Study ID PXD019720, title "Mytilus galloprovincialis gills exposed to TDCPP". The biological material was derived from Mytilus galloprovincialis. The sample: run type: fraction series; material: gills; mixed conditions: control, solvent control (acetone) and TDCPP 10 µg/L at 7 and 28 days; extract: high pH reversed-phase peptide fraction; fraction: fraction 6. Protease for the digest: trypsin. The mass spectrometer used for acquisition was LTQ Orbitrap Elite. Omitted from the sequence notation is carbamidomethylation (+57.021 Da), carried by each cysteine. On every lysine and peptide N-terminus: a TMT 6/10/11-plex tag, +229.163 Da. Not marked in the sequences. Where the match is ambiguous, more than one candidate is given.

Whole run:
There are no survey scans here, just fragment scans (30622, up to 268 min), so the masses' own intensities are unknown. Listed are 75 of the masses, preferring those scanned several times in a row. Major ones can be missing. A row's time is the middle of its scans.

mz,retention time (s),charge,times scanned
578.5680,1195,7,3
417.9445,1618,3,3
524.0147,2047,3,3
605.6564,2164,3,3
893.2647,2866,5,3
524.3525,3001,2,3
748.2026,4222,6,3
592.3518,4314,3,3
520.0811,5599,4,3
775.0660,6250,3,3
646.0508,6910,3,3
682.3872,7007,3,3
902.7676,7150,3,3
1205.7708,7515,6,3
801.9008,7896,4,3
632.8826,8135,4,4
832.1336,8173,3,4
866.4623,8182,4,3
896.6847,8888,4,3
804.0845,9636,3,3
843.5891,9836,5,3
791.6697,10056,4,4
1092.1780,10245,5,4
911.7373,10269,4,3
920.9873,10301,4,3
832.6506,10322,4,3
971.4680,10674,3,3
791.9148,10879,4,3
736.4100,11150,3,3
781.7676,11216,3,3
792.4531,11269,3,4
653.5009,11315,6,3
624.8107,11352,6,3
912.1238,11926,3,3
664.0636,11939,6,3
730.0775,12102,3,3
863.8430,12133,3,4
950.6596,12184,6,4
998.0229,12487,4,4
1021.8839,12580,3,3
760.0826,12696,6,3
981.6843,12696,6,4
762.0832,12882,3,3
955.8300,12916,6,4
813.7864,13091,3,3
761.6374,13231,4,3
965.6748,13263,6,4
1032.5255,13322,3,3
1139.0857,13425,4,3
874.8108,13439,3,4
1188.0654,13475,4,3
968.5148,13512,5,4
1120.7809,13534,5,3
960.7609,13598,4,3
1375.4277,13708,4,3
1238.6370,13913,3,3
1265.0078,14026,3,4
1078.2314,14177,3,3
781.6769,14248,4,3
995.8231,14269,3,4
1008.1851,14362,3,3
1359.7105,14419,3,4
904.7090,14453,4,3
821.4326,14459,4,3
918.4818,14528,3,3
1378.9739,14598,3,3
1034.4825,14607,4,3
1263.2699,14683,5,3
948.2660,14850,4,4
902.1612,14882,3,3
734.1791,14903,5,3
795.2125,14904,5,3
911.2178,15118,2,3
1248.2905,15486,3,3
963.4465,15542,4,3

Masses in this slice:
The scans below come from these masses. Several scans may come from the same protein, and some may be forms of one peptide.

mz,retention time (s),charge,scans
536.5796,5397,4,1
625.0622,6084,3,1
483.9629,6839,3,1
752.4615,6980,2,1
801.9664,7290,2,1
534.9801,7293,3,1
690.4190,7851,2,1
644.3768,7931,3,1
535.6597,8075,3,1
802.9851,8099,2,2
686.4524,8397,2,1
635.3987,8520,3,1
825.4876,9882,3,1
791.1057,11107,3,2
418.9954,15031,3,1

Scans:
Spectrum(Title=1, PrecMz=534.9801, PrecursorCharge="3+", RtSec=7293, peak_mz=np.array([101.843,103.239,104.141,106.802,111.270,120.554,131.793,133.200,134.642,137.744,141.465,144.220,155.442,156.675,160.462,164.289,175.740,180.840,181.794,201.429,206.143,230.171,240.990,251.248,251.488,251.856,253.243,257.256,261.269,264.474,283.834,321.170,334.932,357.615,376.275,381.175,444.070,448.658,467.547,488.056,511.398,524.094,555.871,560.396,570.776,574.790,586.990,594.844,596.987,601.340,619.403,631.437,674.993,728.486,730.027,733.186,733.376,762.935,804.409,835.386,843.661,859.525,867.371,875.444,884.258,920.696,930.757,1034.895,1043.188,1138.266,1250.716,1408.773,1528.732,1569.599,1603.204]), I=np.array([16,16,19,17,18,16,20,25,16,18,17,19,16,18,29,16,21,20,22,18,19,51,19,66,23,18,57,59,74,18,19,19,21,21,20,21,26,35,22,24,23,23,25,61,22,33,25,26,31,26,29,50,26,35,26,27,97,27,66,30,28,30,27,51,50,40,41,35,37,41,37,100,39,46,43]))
Marked peaks: 230.171 cleaved tag, 376.275 y1, 560.396 y3, 631.437 y4, 728.486 y5, 733.376 b4, 804.409 b5, 875.444 b6
Leading candidate: WTTDAAPAAIK (confidence 0.99)
Source protein: Profilin (MGAL_10B041021, A0A8B6FT25)

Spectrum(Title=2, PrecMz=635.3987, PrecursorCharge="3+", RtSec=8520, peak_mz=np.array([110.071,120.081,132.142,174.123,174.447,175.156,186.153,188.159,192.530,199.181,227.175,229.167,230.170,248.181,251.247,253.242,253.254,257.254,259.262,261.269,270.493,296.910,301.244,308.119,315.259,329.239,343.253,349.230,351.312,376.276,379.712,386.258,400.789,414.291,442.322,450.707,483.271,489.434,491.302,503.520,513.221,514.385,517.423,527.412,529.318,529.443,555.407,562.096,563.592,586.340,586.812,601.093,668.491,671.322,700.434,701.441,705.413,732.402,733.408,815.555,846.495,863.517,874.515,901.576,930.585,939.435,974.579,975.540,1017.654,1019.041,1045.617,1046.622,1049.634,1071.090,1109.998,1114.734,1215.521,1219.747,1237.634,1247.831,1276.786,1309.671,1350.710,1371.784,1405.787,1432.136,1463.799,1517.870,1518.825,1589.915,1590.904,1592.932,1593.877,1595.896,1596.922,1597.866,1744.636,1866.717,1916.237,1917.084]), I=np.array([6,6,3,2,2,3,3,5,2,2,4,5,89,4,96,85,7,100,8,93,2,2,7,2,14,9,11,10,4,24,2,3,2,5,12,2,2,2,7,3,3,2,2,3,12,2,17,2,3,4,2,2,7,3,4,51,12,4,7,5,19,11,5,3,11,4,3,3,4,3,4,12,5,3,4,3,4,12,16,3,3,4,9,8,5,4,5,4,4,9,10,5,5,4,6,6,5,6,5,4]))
Marked peaks: 120.081 F immonium, 230.170 cleaved tag, 315.259 a1, 343.253 b1, 376.276 y1, 414.291 b2, 491.302 y2, 529.318 b3, 586.340 b4, 701.441 y4, 705.413 a5, 733.408 b5, 846.495 b6
Leading candidate: IADGFLKPIDK (confidence 0.99)
Source protein: Eukaryotic translation initiation factor 3 subunit C (MGAL_10B020145, A0A8B6D4L3)
Probably co-isolated: VILLFDEQGEKR, 3+, precursor 635.71. Ions: 442.322 b2, 555.407 b3, 668.491 b4, 815.555 b5, 930.585 b6, 975.540 y6, 1237.634 y8, 1463.799 y10

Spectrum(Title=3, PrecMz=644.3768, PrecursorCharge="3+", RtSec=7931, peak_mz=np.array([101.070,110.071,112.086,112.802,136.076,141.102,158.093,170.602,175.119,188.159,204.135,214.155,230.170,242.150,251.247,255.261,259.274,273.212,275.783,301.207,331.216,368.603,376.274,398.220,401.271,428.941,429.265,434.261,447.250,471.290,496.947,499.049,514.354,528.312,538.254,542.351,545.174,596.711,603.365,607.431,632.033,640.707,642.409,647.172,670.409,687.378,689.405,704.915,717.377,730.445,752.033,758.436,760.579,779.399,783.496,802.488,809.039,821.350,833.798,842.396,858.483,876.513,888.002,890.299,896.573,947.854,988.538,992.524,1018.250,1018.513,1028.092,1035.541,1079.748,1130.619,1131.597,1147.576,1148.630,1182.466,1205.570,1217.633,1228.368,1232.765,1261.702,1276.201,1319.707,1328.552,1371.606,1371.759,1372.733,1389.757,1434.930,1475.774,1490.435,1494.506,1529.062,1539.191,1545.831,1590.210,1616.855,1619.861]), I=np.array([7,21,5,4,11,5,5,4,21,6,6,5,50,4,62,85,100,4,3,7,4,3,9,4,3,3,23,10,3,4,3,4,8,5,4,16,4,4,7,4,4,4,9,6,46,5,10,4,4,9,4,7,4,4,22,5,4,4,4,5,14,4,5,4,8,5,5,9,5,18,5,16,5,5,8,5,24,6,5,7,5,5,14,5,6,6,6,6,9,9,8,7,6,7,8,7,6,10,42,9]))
Marked peaks: 101.070 Q immonium, 112.086 R-NH3 immonium, 158.093 y1-NH3, 175.119 y1, 230.170 cleaved tag, 273.212 a1, 301.207 b1, 401.271 a2, 429.265 b2, 514.354 a3, 542.351 b3, 642.409 a4, 670.409 b4, 783.496 b5, 858.483 y5-NH3, 896.573 b6, 1018.513 y6-NH3, 1035.541 y6, 1130.619 y7-H2O, 1131.597 y7-NH3, 1148.630 y7, 1261.702 y8, 1371.759 y9-H2O, 1372.733 y9-NH3, 1389.757 y9
Leading candidate: AQLQILCDDLKR (confidence 0.99)
Source protein: Paramyosin (O96064)

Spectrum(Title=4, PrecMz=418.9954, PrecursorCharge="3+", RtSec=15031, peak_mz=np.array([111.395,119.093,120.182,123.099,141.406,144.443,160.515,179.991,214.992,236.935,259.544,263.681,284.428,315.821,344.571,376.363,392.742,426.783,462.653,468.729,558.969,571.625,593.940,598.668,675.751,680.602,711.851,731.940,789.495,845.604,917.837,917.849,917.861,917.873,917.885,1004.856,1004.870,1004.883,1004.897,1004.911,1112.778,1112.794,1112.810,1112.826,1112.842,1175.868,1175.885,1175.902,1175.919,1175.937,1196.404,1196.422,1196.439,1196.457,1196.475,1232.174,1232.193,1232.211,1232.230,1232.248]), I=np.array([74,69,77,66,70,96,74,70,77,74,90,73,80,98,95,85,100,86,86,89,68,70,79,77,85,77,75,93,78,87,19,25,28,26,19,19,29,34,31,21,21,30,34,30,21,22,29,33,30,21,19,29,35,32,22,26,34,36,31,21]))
Marked peaks: -
Leading candidate: no confident match

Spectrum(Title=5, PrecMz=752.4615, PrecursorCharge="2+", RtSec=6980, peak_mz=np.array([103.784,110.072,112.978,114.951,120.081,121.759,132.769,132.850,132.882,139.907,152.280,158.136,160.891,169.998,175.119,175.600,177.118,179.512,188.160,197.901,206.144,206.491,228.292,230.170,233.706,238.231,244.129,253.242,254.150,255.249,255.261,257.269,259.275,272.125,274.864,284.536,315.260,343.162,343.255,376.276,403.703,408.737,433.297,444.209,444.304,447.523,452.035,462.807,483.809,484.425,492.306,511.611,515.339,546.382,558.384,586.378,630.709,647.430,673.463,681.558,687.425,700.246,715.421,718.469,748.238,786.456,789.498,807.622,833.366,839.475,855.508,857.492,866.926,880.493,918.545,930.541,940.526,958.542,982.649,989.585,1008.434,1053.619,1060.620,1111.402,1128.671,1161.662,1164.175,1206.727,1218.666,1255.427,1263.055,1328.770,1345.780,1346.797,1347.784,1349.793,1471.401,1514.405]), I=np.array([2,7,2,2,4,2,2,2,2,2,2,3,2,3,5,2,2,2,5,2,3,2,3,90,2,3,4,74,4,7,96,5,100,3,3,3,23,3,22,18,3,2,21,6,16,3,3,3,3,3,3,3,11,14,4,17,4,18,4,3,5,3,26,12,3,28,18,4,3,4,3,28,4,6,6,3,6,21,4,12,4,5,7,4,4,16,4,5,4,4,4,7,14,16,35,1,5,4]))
Marked peaks: 230.170 cleaved tag, 244.129 int. TAA, 272.125 int. AAE, 315.260 a1, 343.162 int. AAEA, 343.255 b1, 376.276 y1, 433.297 y2, 444.304 b2, 515.339 b3, 546.382 y3, 558.384 a4, 586.378 b4, 647.430 y4, 687.425 a5, 715.421 b5, 718.469 y5, 786.456 b6, 789.498 y6, 839.475 b7-H2O, 857.492 b7, 918.545 y7, 930.541 a8, 940.526 b8-H2O, 958.542 b8, 989.585 y8, 1053.619 b9-H2O, 1060.620 y9, 1161.662 y10
Leading candidate: ITAAEAATIGK (confidence 0.99)
Source protein: Profilin (MGAL_10B041021, A0A8B6FT25)

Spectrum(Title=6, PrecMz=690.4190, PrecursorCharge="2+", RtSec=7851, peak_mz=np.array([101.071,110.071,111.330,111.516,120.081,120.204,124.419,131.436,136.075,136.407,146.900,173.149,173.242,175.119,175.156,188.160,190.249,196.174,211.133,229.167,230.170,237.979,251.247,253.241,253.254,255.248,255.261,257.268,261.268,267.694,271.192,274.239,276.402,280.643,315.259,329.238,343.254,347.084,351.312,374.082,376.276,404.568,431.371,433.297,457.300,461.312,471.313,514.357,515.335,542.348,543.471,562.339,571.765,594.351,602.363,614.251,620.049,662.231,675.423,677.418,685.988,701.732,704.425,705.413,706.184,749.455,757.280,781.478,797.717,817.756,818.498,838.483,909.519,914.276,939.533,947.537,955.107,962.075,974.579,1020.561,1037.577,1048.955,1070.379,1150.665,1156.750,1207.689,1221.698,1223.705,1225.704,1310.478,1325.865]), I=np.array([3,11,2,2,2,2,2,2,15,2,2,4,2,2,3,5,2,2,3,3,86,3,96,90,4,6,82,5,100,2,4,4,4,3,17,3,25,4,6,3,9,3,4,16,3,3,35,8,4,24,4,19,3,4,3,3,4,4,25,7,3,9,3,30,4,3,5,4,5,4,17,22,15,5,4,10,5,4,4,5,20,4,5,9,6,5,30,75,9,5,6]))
Marked peaks: 101.071 Q immonium, 136.075 Y immonium, 230.170 cleaved tag, 315.259 a1, 343.254 b1, 376.276 y1, 433.297 y2, 471.313 b2, 514.357 a3, 542.348 b3, 562.339 y3, 675.423 y4, 677.418 a4, 705.413 b4, 818.498 b5, 838.483 y5, 909.519 y6, 947.537 b6, 1020.561 y7-NH3, 1037.577 y7
Leading candidate: LQAYLEGK (confidence 0.99)
Source protein: Eukaryotic translation initiation factor 3 subunit C (MGAL_10B020145, A0A8B6D4L3)

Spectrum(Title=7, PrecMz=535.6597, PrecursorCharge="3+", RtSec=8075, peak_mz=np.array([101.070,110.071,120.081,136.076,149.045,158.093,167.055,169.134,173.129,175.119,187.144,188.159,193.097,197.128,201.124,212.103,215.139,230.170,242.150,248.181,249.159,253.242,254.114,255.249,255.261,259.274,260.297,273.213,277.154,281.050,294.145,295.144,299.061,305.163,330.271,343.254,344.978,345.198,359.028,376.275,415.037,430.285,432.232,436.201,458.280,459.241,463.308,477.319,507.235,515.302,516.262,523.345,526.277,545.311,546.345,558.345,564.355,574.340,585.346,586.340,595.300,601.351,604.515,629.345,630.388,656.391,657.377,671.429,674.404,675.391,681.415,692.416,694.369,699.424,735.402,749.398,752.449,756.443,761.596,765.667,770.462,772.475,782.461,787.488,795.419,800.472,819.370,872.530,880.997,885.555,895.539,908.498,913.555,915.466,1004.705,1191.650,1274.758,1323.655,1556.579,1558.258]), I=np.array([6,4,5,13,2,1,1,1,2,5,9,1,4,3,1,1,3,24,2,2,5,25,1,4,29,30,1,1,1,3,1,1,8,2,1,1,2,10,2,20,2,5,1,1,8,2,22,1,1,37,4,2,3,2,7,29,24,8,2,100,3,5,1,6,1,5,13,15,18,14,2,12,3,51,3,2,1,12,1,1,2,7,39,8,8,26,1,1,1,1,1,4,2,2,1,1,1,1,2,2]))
Marked peaks: 101.070 Q immonium, 187.144 int. LT-CO, 197.128 int. LT-H2O, 215.139 int. LT, 230.170 cleaved tag, 242.150 int. LQ, 345.198 b1, 376.275 y1, 430.285 a2, 458.280 b2, 463.308 y2, 515.302 b3, 546.345 y3-H2O, 558.345 a4, 564.355 y3, 586.340 b4, 671.429 a5, 674.404 y4-H2O, 675.391 y4-NH3, 681.415 b5-H2O, 692.416 y4, 699.424 b5, 772.475 a6, 782.461 b6-H2O, 787.488 y5-H2O, 800.472 b6, 885.555 a7, 895.539 b7-H2O, 913.555 b7
Leading candidate: DLGALTLQTSK (confidence 0.99)
Source protein: Profilin (MGAL_10B041021, A0A8B6FT25)

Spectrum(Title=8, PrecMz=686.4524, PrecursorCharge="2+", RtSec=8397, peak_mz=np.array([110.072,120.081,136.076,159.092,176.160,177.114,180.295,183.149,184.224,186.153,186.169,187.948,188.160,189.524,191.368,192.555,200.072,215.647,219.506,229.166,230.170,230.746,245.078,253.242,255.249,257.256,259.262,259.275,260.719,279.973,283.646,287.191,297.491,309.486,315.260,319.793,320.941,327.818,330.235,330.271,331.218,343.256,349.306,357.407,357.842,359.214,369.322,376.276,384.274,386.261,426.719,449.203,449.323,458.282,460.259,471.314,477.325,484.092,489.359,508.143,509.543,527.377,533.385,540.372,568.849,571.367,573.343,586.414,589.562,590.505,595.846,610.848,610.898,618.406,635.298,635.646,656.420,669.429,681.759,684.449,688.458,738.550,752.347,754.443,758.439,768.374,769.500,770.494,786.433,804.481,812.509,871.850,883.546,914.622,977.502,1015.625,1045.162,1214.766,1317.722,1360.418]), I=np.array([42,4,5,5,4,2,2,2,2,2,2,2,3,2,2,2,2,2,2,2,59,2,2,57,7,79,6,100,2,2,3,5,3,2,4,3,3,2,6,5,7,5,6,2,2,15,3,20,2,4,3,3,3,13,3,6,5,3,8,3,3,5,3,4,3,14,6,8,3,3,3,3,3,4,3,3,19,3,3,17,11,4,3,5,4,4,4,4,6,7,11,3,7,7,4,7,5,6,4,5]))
Marked peaks: 230.170 cleaved tag, 331.218 a1, 359.214 b1, 376.276 y1, 458.282 b2, 489.359 y2, 571.367 b3, 684.449 b4, 688.458 y4, 812.509 b5, 883.546 b6, 914.622 y6
Leading candidate: EVLLQAIK (confidence 0.75)
Source protein: 2-hydroxyacyl-CoA lyase 2 (MGAL_10B059971, A0A8B6GU83), if the peptide is right

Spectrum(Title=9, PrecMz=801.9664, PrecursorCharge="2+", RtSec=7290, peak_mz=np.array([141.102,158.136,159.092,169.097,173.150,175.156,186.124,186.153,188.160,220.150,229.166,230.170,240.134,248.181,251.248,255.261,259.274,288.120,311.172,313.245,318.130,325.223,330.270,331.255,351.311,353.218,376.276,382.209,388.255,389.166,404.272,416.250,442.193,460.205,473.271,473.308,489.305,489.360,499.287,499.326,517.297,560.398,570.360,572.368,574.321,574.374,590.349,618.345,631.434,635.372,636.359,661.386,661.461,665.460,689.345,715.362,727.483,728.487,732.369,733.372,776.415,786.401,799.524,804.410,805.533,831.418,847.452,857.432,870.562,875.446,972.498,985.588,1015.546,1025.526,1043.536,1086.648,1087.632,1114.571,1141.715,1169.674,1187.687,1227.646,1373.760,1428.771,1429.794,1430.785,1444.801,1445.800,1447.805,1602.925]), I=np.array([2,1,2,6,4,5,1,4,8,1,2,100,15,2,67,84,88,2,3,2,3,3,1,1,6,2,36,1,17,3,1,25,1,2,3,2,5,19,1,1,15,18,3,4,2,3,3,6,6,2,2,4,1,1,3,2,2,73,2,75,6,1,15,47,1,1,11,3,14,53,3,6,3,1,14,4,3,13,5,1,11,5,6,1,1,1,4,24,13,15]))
The same neutral mass as scan 1, in a different charge state and at about the same time. Recurring here: that scan's b4, b5, b6, y1, y3, y4 and y5.
Marked peaks: 141.102 int. AP-CO, 159.092 W immonium, 169.097 int. AP, 230.170 cleaved tag, 240.134 int. AAP, 288.120 int. TDA, 311.172 int. AAPA, 318.130 int. TTD, 353.218 int. PAAI, 376.276 y1, 388.255 a1, 389.166 int. TTDA, 416.250 b1, 489.305 a2, 489.360 y2, 499.287 b2-H2O, 517.297 b2, 560.398 y3, 590.349 a3, 618.345 b3, 631.434 y4, 715.362 b4-H2O, 728.487 y5, 733.372 b4, 776.415 a5, 786.401 b5-H2O, 799.524 y6, 804.410 b5, 847.452 a6, 857.432 b6-H2O, 870.562 y7, 875.446 b6, 972.498 b7, 985.588 y8, 1015.546 a8, 1025.526 b8-H2O, 1043.536 b8, 1114.571 b9, 1169.674 y10-H2O, 1187.687 y10, 1227.646 b10, 1602.925 prec
Leading candidate: WTTDAAPAAIK (confidence 0.99)
Source protein: Profilin (MGAL_10B041021, A0A8B6FT25)

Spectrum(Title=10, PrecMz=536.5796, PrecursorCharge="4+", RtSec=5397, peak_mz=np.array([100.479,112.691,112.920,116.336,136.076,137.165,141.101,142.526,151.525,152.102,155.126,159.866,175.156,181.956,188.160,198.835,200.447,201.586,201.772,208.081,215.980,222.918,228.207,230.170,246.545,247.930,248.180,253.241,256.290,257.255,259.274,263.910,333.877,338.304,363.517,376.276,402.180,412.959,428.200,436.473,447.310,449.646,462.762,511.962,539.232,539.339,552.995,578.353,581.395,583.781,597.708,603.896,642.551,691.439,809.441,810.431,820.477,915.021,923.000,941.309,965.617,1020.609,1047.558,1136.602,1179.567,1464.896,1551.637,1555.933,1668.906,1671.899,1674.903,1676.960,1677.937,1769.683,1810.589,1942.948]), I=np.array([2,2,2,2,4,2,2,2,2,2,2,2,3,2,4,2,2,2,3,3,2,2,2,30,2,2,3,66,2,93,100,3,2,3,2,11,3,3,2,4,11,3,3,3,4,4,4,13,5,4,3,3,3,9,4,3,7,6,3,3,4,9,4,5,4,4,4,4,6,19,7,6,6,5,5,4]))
Marked peaks: 136.076 Y immonium, 230.170 cleaved tag, 376.276 y1, 447.310 y2, 578.353 y3, 691.439 y4, 820.477 y5
Leading candidate: TKYDKELMAK (confidence 0.90)
Source protein: Paramyosin (O96064)

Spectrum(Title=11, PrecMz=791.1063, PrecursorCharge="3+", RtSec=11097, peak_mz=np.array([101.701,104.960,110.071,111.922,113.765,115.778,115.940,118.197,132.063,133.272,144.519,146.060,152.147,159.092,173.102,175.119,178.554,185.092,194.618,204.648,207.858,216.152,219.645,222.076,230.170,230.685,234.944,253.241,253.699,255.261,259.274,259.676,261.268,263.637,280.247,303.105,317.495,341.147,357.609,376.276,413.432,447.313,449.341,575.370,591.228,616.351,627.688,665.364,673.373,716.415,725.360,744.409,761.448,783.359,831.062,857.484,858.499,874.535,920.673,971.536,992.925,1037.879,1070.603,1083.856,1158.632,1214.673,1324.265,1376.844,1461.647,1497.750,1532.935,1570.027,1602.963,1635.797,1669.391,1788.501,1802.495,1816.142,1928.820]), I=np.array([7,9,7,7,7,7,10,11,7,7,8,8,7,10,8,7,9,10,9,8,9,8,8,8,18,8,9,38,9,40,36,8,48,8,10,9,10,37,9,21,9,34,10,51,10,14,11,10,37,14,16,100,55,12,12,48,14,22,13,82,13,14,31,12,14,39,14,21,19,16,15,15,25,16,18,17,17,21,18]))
Marked peaks: 159.092 W immonium, 230.170 cleaved tag, 341.147 int. PDQ, 376.276 y1, 447.313 y2, 575.370 y3, 616.351 b4, 673.373 b5, 716.415 a6, 744.409 b6, 761.448 y4, 874.535 y5, 971.536 b8, 1070.603 b9, 1214.673 y8
Leading candidate: GDTLGALNVSPDQLWQAK (confidence 0.99)
Source protein: Uncharacterized protein (MGAL_10B058650, A0A8B6FVL8)

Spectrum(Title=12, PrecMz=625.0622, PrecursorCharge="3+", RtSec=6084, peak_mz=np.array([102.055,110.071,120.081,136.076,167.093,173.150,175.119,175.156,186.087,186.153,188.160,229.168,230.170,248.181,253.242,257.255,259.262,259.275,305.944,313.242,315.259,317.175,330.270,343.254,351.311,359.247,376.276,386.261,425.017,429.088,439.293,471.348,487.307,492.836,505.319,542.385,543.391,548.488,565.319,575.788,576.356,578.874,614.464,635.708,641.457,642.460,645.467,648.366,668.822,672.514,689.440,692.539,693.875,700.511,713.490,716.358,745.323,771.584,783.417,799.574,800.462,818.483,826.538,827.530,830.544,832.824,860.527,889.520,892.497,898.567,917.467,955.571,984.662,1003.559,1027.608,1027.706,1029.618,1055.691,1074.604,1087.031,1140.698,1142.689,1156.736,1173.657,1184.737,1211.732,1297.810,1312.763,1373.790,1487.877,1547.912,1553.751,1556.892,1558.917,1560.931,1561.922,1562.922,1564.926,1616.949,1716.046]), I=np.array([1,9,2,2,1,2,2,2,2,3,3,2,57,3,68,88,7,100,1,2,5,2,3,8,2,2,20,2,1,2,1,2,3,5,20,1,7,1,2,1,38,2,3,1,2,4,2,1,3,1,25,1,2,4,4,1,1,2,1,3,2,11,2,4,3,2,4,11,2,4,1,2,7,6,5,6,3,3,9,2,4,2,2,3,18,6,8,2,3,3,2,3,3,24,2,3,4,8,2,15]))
Marked peaks: 102.055 E immonium, 230.170 cleaved tag, 315.259 a1, 343.254 b1, 359.247 y1-NH3, 376.276 y1, 487.307 y2-H2O, 492.836 b5++, 505.319 y2, 576.356 y3, 672.514 a2, 689.440 y4, 700.511 b2, 771.584 a3, 799.574 b3, 818.483 y5, 889.520 y6, 984.662 b5, 1003.559 y7, 1027.706 a6, 1055.691 b6, 1074.604 y8, 1173.657 y9, 1184.737 b7
Leading candidate: LKVANAELAEK (confidence 0.99)
Source protein: Paramyosin (O96064)

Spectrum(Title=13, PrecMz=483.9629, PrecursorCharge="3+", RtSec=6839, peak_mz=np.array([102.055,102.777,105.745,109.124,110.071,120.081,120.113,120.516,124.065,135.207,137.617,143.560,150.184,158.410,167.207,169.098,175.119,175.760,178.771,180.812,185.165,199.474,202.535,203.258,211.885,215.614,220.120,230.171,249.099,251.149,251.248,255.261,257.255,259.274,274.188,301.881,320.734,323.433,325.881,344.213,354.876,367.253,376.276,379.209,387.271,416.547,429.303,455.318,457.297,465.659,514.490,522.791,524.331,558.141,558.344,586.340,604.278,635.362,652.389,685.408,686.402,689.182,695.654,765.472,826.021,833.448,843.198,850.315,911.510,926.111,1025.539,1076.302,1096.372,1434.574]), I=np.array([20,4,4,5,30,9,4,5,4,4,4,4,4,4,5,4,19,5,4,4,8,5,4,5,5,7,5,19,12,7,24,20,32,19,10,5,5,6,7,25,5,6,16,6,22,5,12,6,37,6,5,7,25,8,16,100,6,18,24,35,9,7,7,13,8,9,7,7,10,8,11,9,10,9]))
Marked peaks: 102.055 E immonium, 110.071 H immonium, 175.119 y1, 230.171 cleaved tag, 251.149 int. HL, 274.188 y2, 344.213 b1, 379.209 int. IQH, 387.271 y3, 429.303 a2, 457.297 b2, 524.331 y4, 558.344 a3, 586.340 b3, 635.362 y5-NH3, 652.389 y5, 685.408 b4, 765.472 y6
Leading candidate: NIEVIQHLVR (confidence 0.99)
Source protein: Uncharacterized protein (AM593_08724, A0A3L5TUR2)

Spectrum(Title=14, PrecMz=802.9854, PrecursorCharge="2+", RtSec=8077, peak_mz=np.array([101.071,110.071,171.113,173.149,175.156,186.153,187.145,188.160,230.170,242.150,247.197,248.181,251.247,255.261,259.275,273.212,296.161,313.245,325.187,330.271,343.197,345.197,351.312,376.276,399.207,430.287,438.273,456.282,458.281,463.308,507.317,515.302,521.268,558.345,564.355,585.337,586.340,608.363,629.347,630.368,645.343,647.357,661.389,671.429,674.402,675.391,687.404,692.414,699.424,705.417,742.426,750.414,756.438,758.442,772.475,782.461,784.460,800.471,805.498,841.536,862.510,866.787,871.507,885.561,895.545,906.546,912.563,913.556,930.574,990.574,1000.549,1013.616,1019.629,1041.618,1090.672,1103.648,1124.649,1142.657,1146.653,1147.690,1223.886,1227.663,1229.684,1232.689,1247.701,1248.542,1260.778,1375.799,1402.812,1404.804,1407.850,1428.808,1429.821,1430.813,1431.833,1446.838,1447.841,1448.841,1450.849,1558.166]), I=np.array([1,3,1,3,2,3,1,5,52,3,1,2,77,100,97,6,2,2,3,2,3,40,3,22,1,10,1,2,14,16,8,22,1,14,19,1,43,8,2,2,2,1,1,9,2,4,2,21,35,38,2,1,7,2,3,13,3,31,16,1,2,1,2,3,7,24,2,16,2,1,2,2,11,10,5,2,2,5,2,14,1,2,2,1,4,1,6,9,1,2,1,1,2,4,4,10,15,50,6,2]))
The same neutral mass as scan 7, in a different charge state and at about the same time. Recurring here: that scan's b4, b5, b6, b7, y1, y2, y3 and y4.
Marked peaks: 101.071 Q immonium, 230.170 cleaved tag, 242.150 int. LGA, 325.187 int. TLQ-H2O, 343.197 int. TLQ, 345.197 b1, 376.276 y1, 430.287 a2, 456.282 int. LTLQ, 458.281 b2, 463.308 y2, 515.302 b3, 558.345 a4, 564.355 y3, 586.340 b4, 671.429 a5, 674.402 y4-H2O, 675.391 y4-NH3, 692.414 y4, 699.424 b5, 772.475 a6, 782.461 b6-H2O, 800.471 b6, 805.498 y5, 885.561 a7, 895.545 b7-H2O, 906.546 y6, 913.556 b7, 1013.616 a8, 1019.629 y7, 1041.618 b8, 1090.672 y8, 1124.649 b9-H2O, 1142.657 b9, 1147.690 y9, 1229.684 b10, 1260.778 y10
Leading candidate: DLGALTLQTSK (confidence 0.99)
Source protein: Profilin (MGAL_10B041021, A0A8B6FT25)

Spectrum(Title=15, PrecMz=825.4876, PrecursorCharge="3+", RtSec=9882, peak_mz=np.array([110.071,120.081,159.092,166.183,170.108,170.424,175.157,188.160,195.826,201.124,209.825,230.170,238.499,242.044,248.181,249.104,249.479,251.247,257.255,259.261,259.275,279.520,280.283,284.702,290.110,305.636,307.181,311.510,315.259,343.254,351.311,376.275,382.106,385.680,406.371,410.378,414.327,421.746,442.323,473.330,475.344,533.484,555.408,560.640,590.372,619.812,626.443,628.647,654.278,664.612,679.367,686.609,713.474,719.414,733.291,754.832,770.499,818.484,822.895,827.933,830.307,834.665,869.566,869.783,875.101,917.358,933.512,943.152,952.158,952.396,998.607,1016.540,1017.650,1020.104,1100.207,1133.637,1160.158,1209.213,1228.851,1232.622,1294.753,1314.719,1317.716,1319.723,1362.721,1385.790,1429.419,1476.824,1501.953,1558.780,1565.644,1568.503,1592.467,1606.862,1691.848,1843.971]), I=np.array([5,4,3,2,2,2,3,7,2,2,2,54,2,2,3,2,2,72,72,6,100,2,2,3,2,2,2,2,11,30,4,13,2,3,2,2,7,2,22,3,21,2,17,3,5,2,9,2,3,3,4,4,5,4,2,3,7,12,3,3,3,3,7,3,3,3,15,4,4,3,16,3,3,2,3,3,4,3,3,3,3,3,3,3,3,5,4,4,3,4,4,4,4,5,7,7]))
Marked peaks: 159.092 W immonium, 230.170 cleaved tag, 315.259 a1, 343.254 b1, 376.275 y1, 414.327 a2, 442.323 b2, 475.344 y2, 555.408 b3, 590.372 y3, 626.443 b4, 713.474 b5, 719.414 y4, 770.499 b6, 818.484 y5, 869.566 b7, 933.512 y6, 998.607 b8
Leading candidate: LVLASGVEWKDVEDVK (confidence 0.99)
Source protein: Arachidonate 5-lipoxygenase (MGAL_10B037563, A0A8B6EVT8)

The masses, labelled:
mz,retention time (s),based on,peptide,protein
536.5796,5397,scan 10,TKYDKELMAK,Paramyosin (O96064)
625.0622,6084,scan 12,LKVANAELAEK,Paramyosin (O96064)
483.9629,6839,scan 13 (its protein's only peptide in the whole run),NIEVIQHLVR,Uncharacterized protein (A0A3L5TUR2) (rests on one peptide)
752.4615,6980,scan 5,ITAAEAATIGK,Profilin (A0A8B6FT25)
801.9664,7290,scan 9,WTTDAAPAAIK,Profilin (A0A8B6FT25)
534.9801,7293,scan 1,WTTDAAPAAIK,Profilin (A0A8B6FT25)
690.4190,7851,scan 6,LQAYLEGK,Eukaryotic translation initiation factor 3 subunit C (A0A8B6D4L3)
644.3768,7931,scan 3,AQLQILCDDLKR,Paramyosin (O96064)
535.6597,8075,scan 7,DLGALTLQTSK,Profilin (A0A8B6FT25)
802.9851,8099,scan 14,DLGALTLQTSK,Profilin (A0A8B6FT25)
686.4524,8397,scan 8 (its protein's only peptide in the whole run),EVLLQAIK (uncertain),"2-hydroxyacyl-CoA lyase 2 (A0A8B6GU83), if the peptide is right (rests on one peptide)"
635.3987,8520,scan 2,IADGFLKPIDK,Eukaryotic translation initiation factor 3 subunit C (A0A8B6D4L3)
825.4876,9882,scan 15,LVLASGVEWKDVEDVK,Arachidonate 5-lipoxygenase (A0A8B6EVT8)
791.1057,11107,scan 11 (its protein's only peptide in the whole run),GDTLGALNVSPDQLWQAK,Uncharacterized protein (A0A8B6FVL8) (rests on one peptide)
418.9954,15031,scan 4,unknown,-

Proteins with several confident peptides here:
- Scans 1, 5, 7, 9 and 14: 3 peptides of Profilin (MGAL_10B041021, A0A8B6FT25). These scans cover residues 36-57 and 96-106 of its 139 residues.
- Scans 2 and 6: 2 peptides of Eukaryotic translation initiation factor 3 subunit C (MGAL_10B020145, A0A8B6D4L3). These scans cover residues 188-198 and 459-466 of its 907 residues.
- Scans 3, 10 and 12: 3 peptides of Paramyosin (O96064). These scans cover residues 231-242, 298-307 and 409-419 of its 864 residues.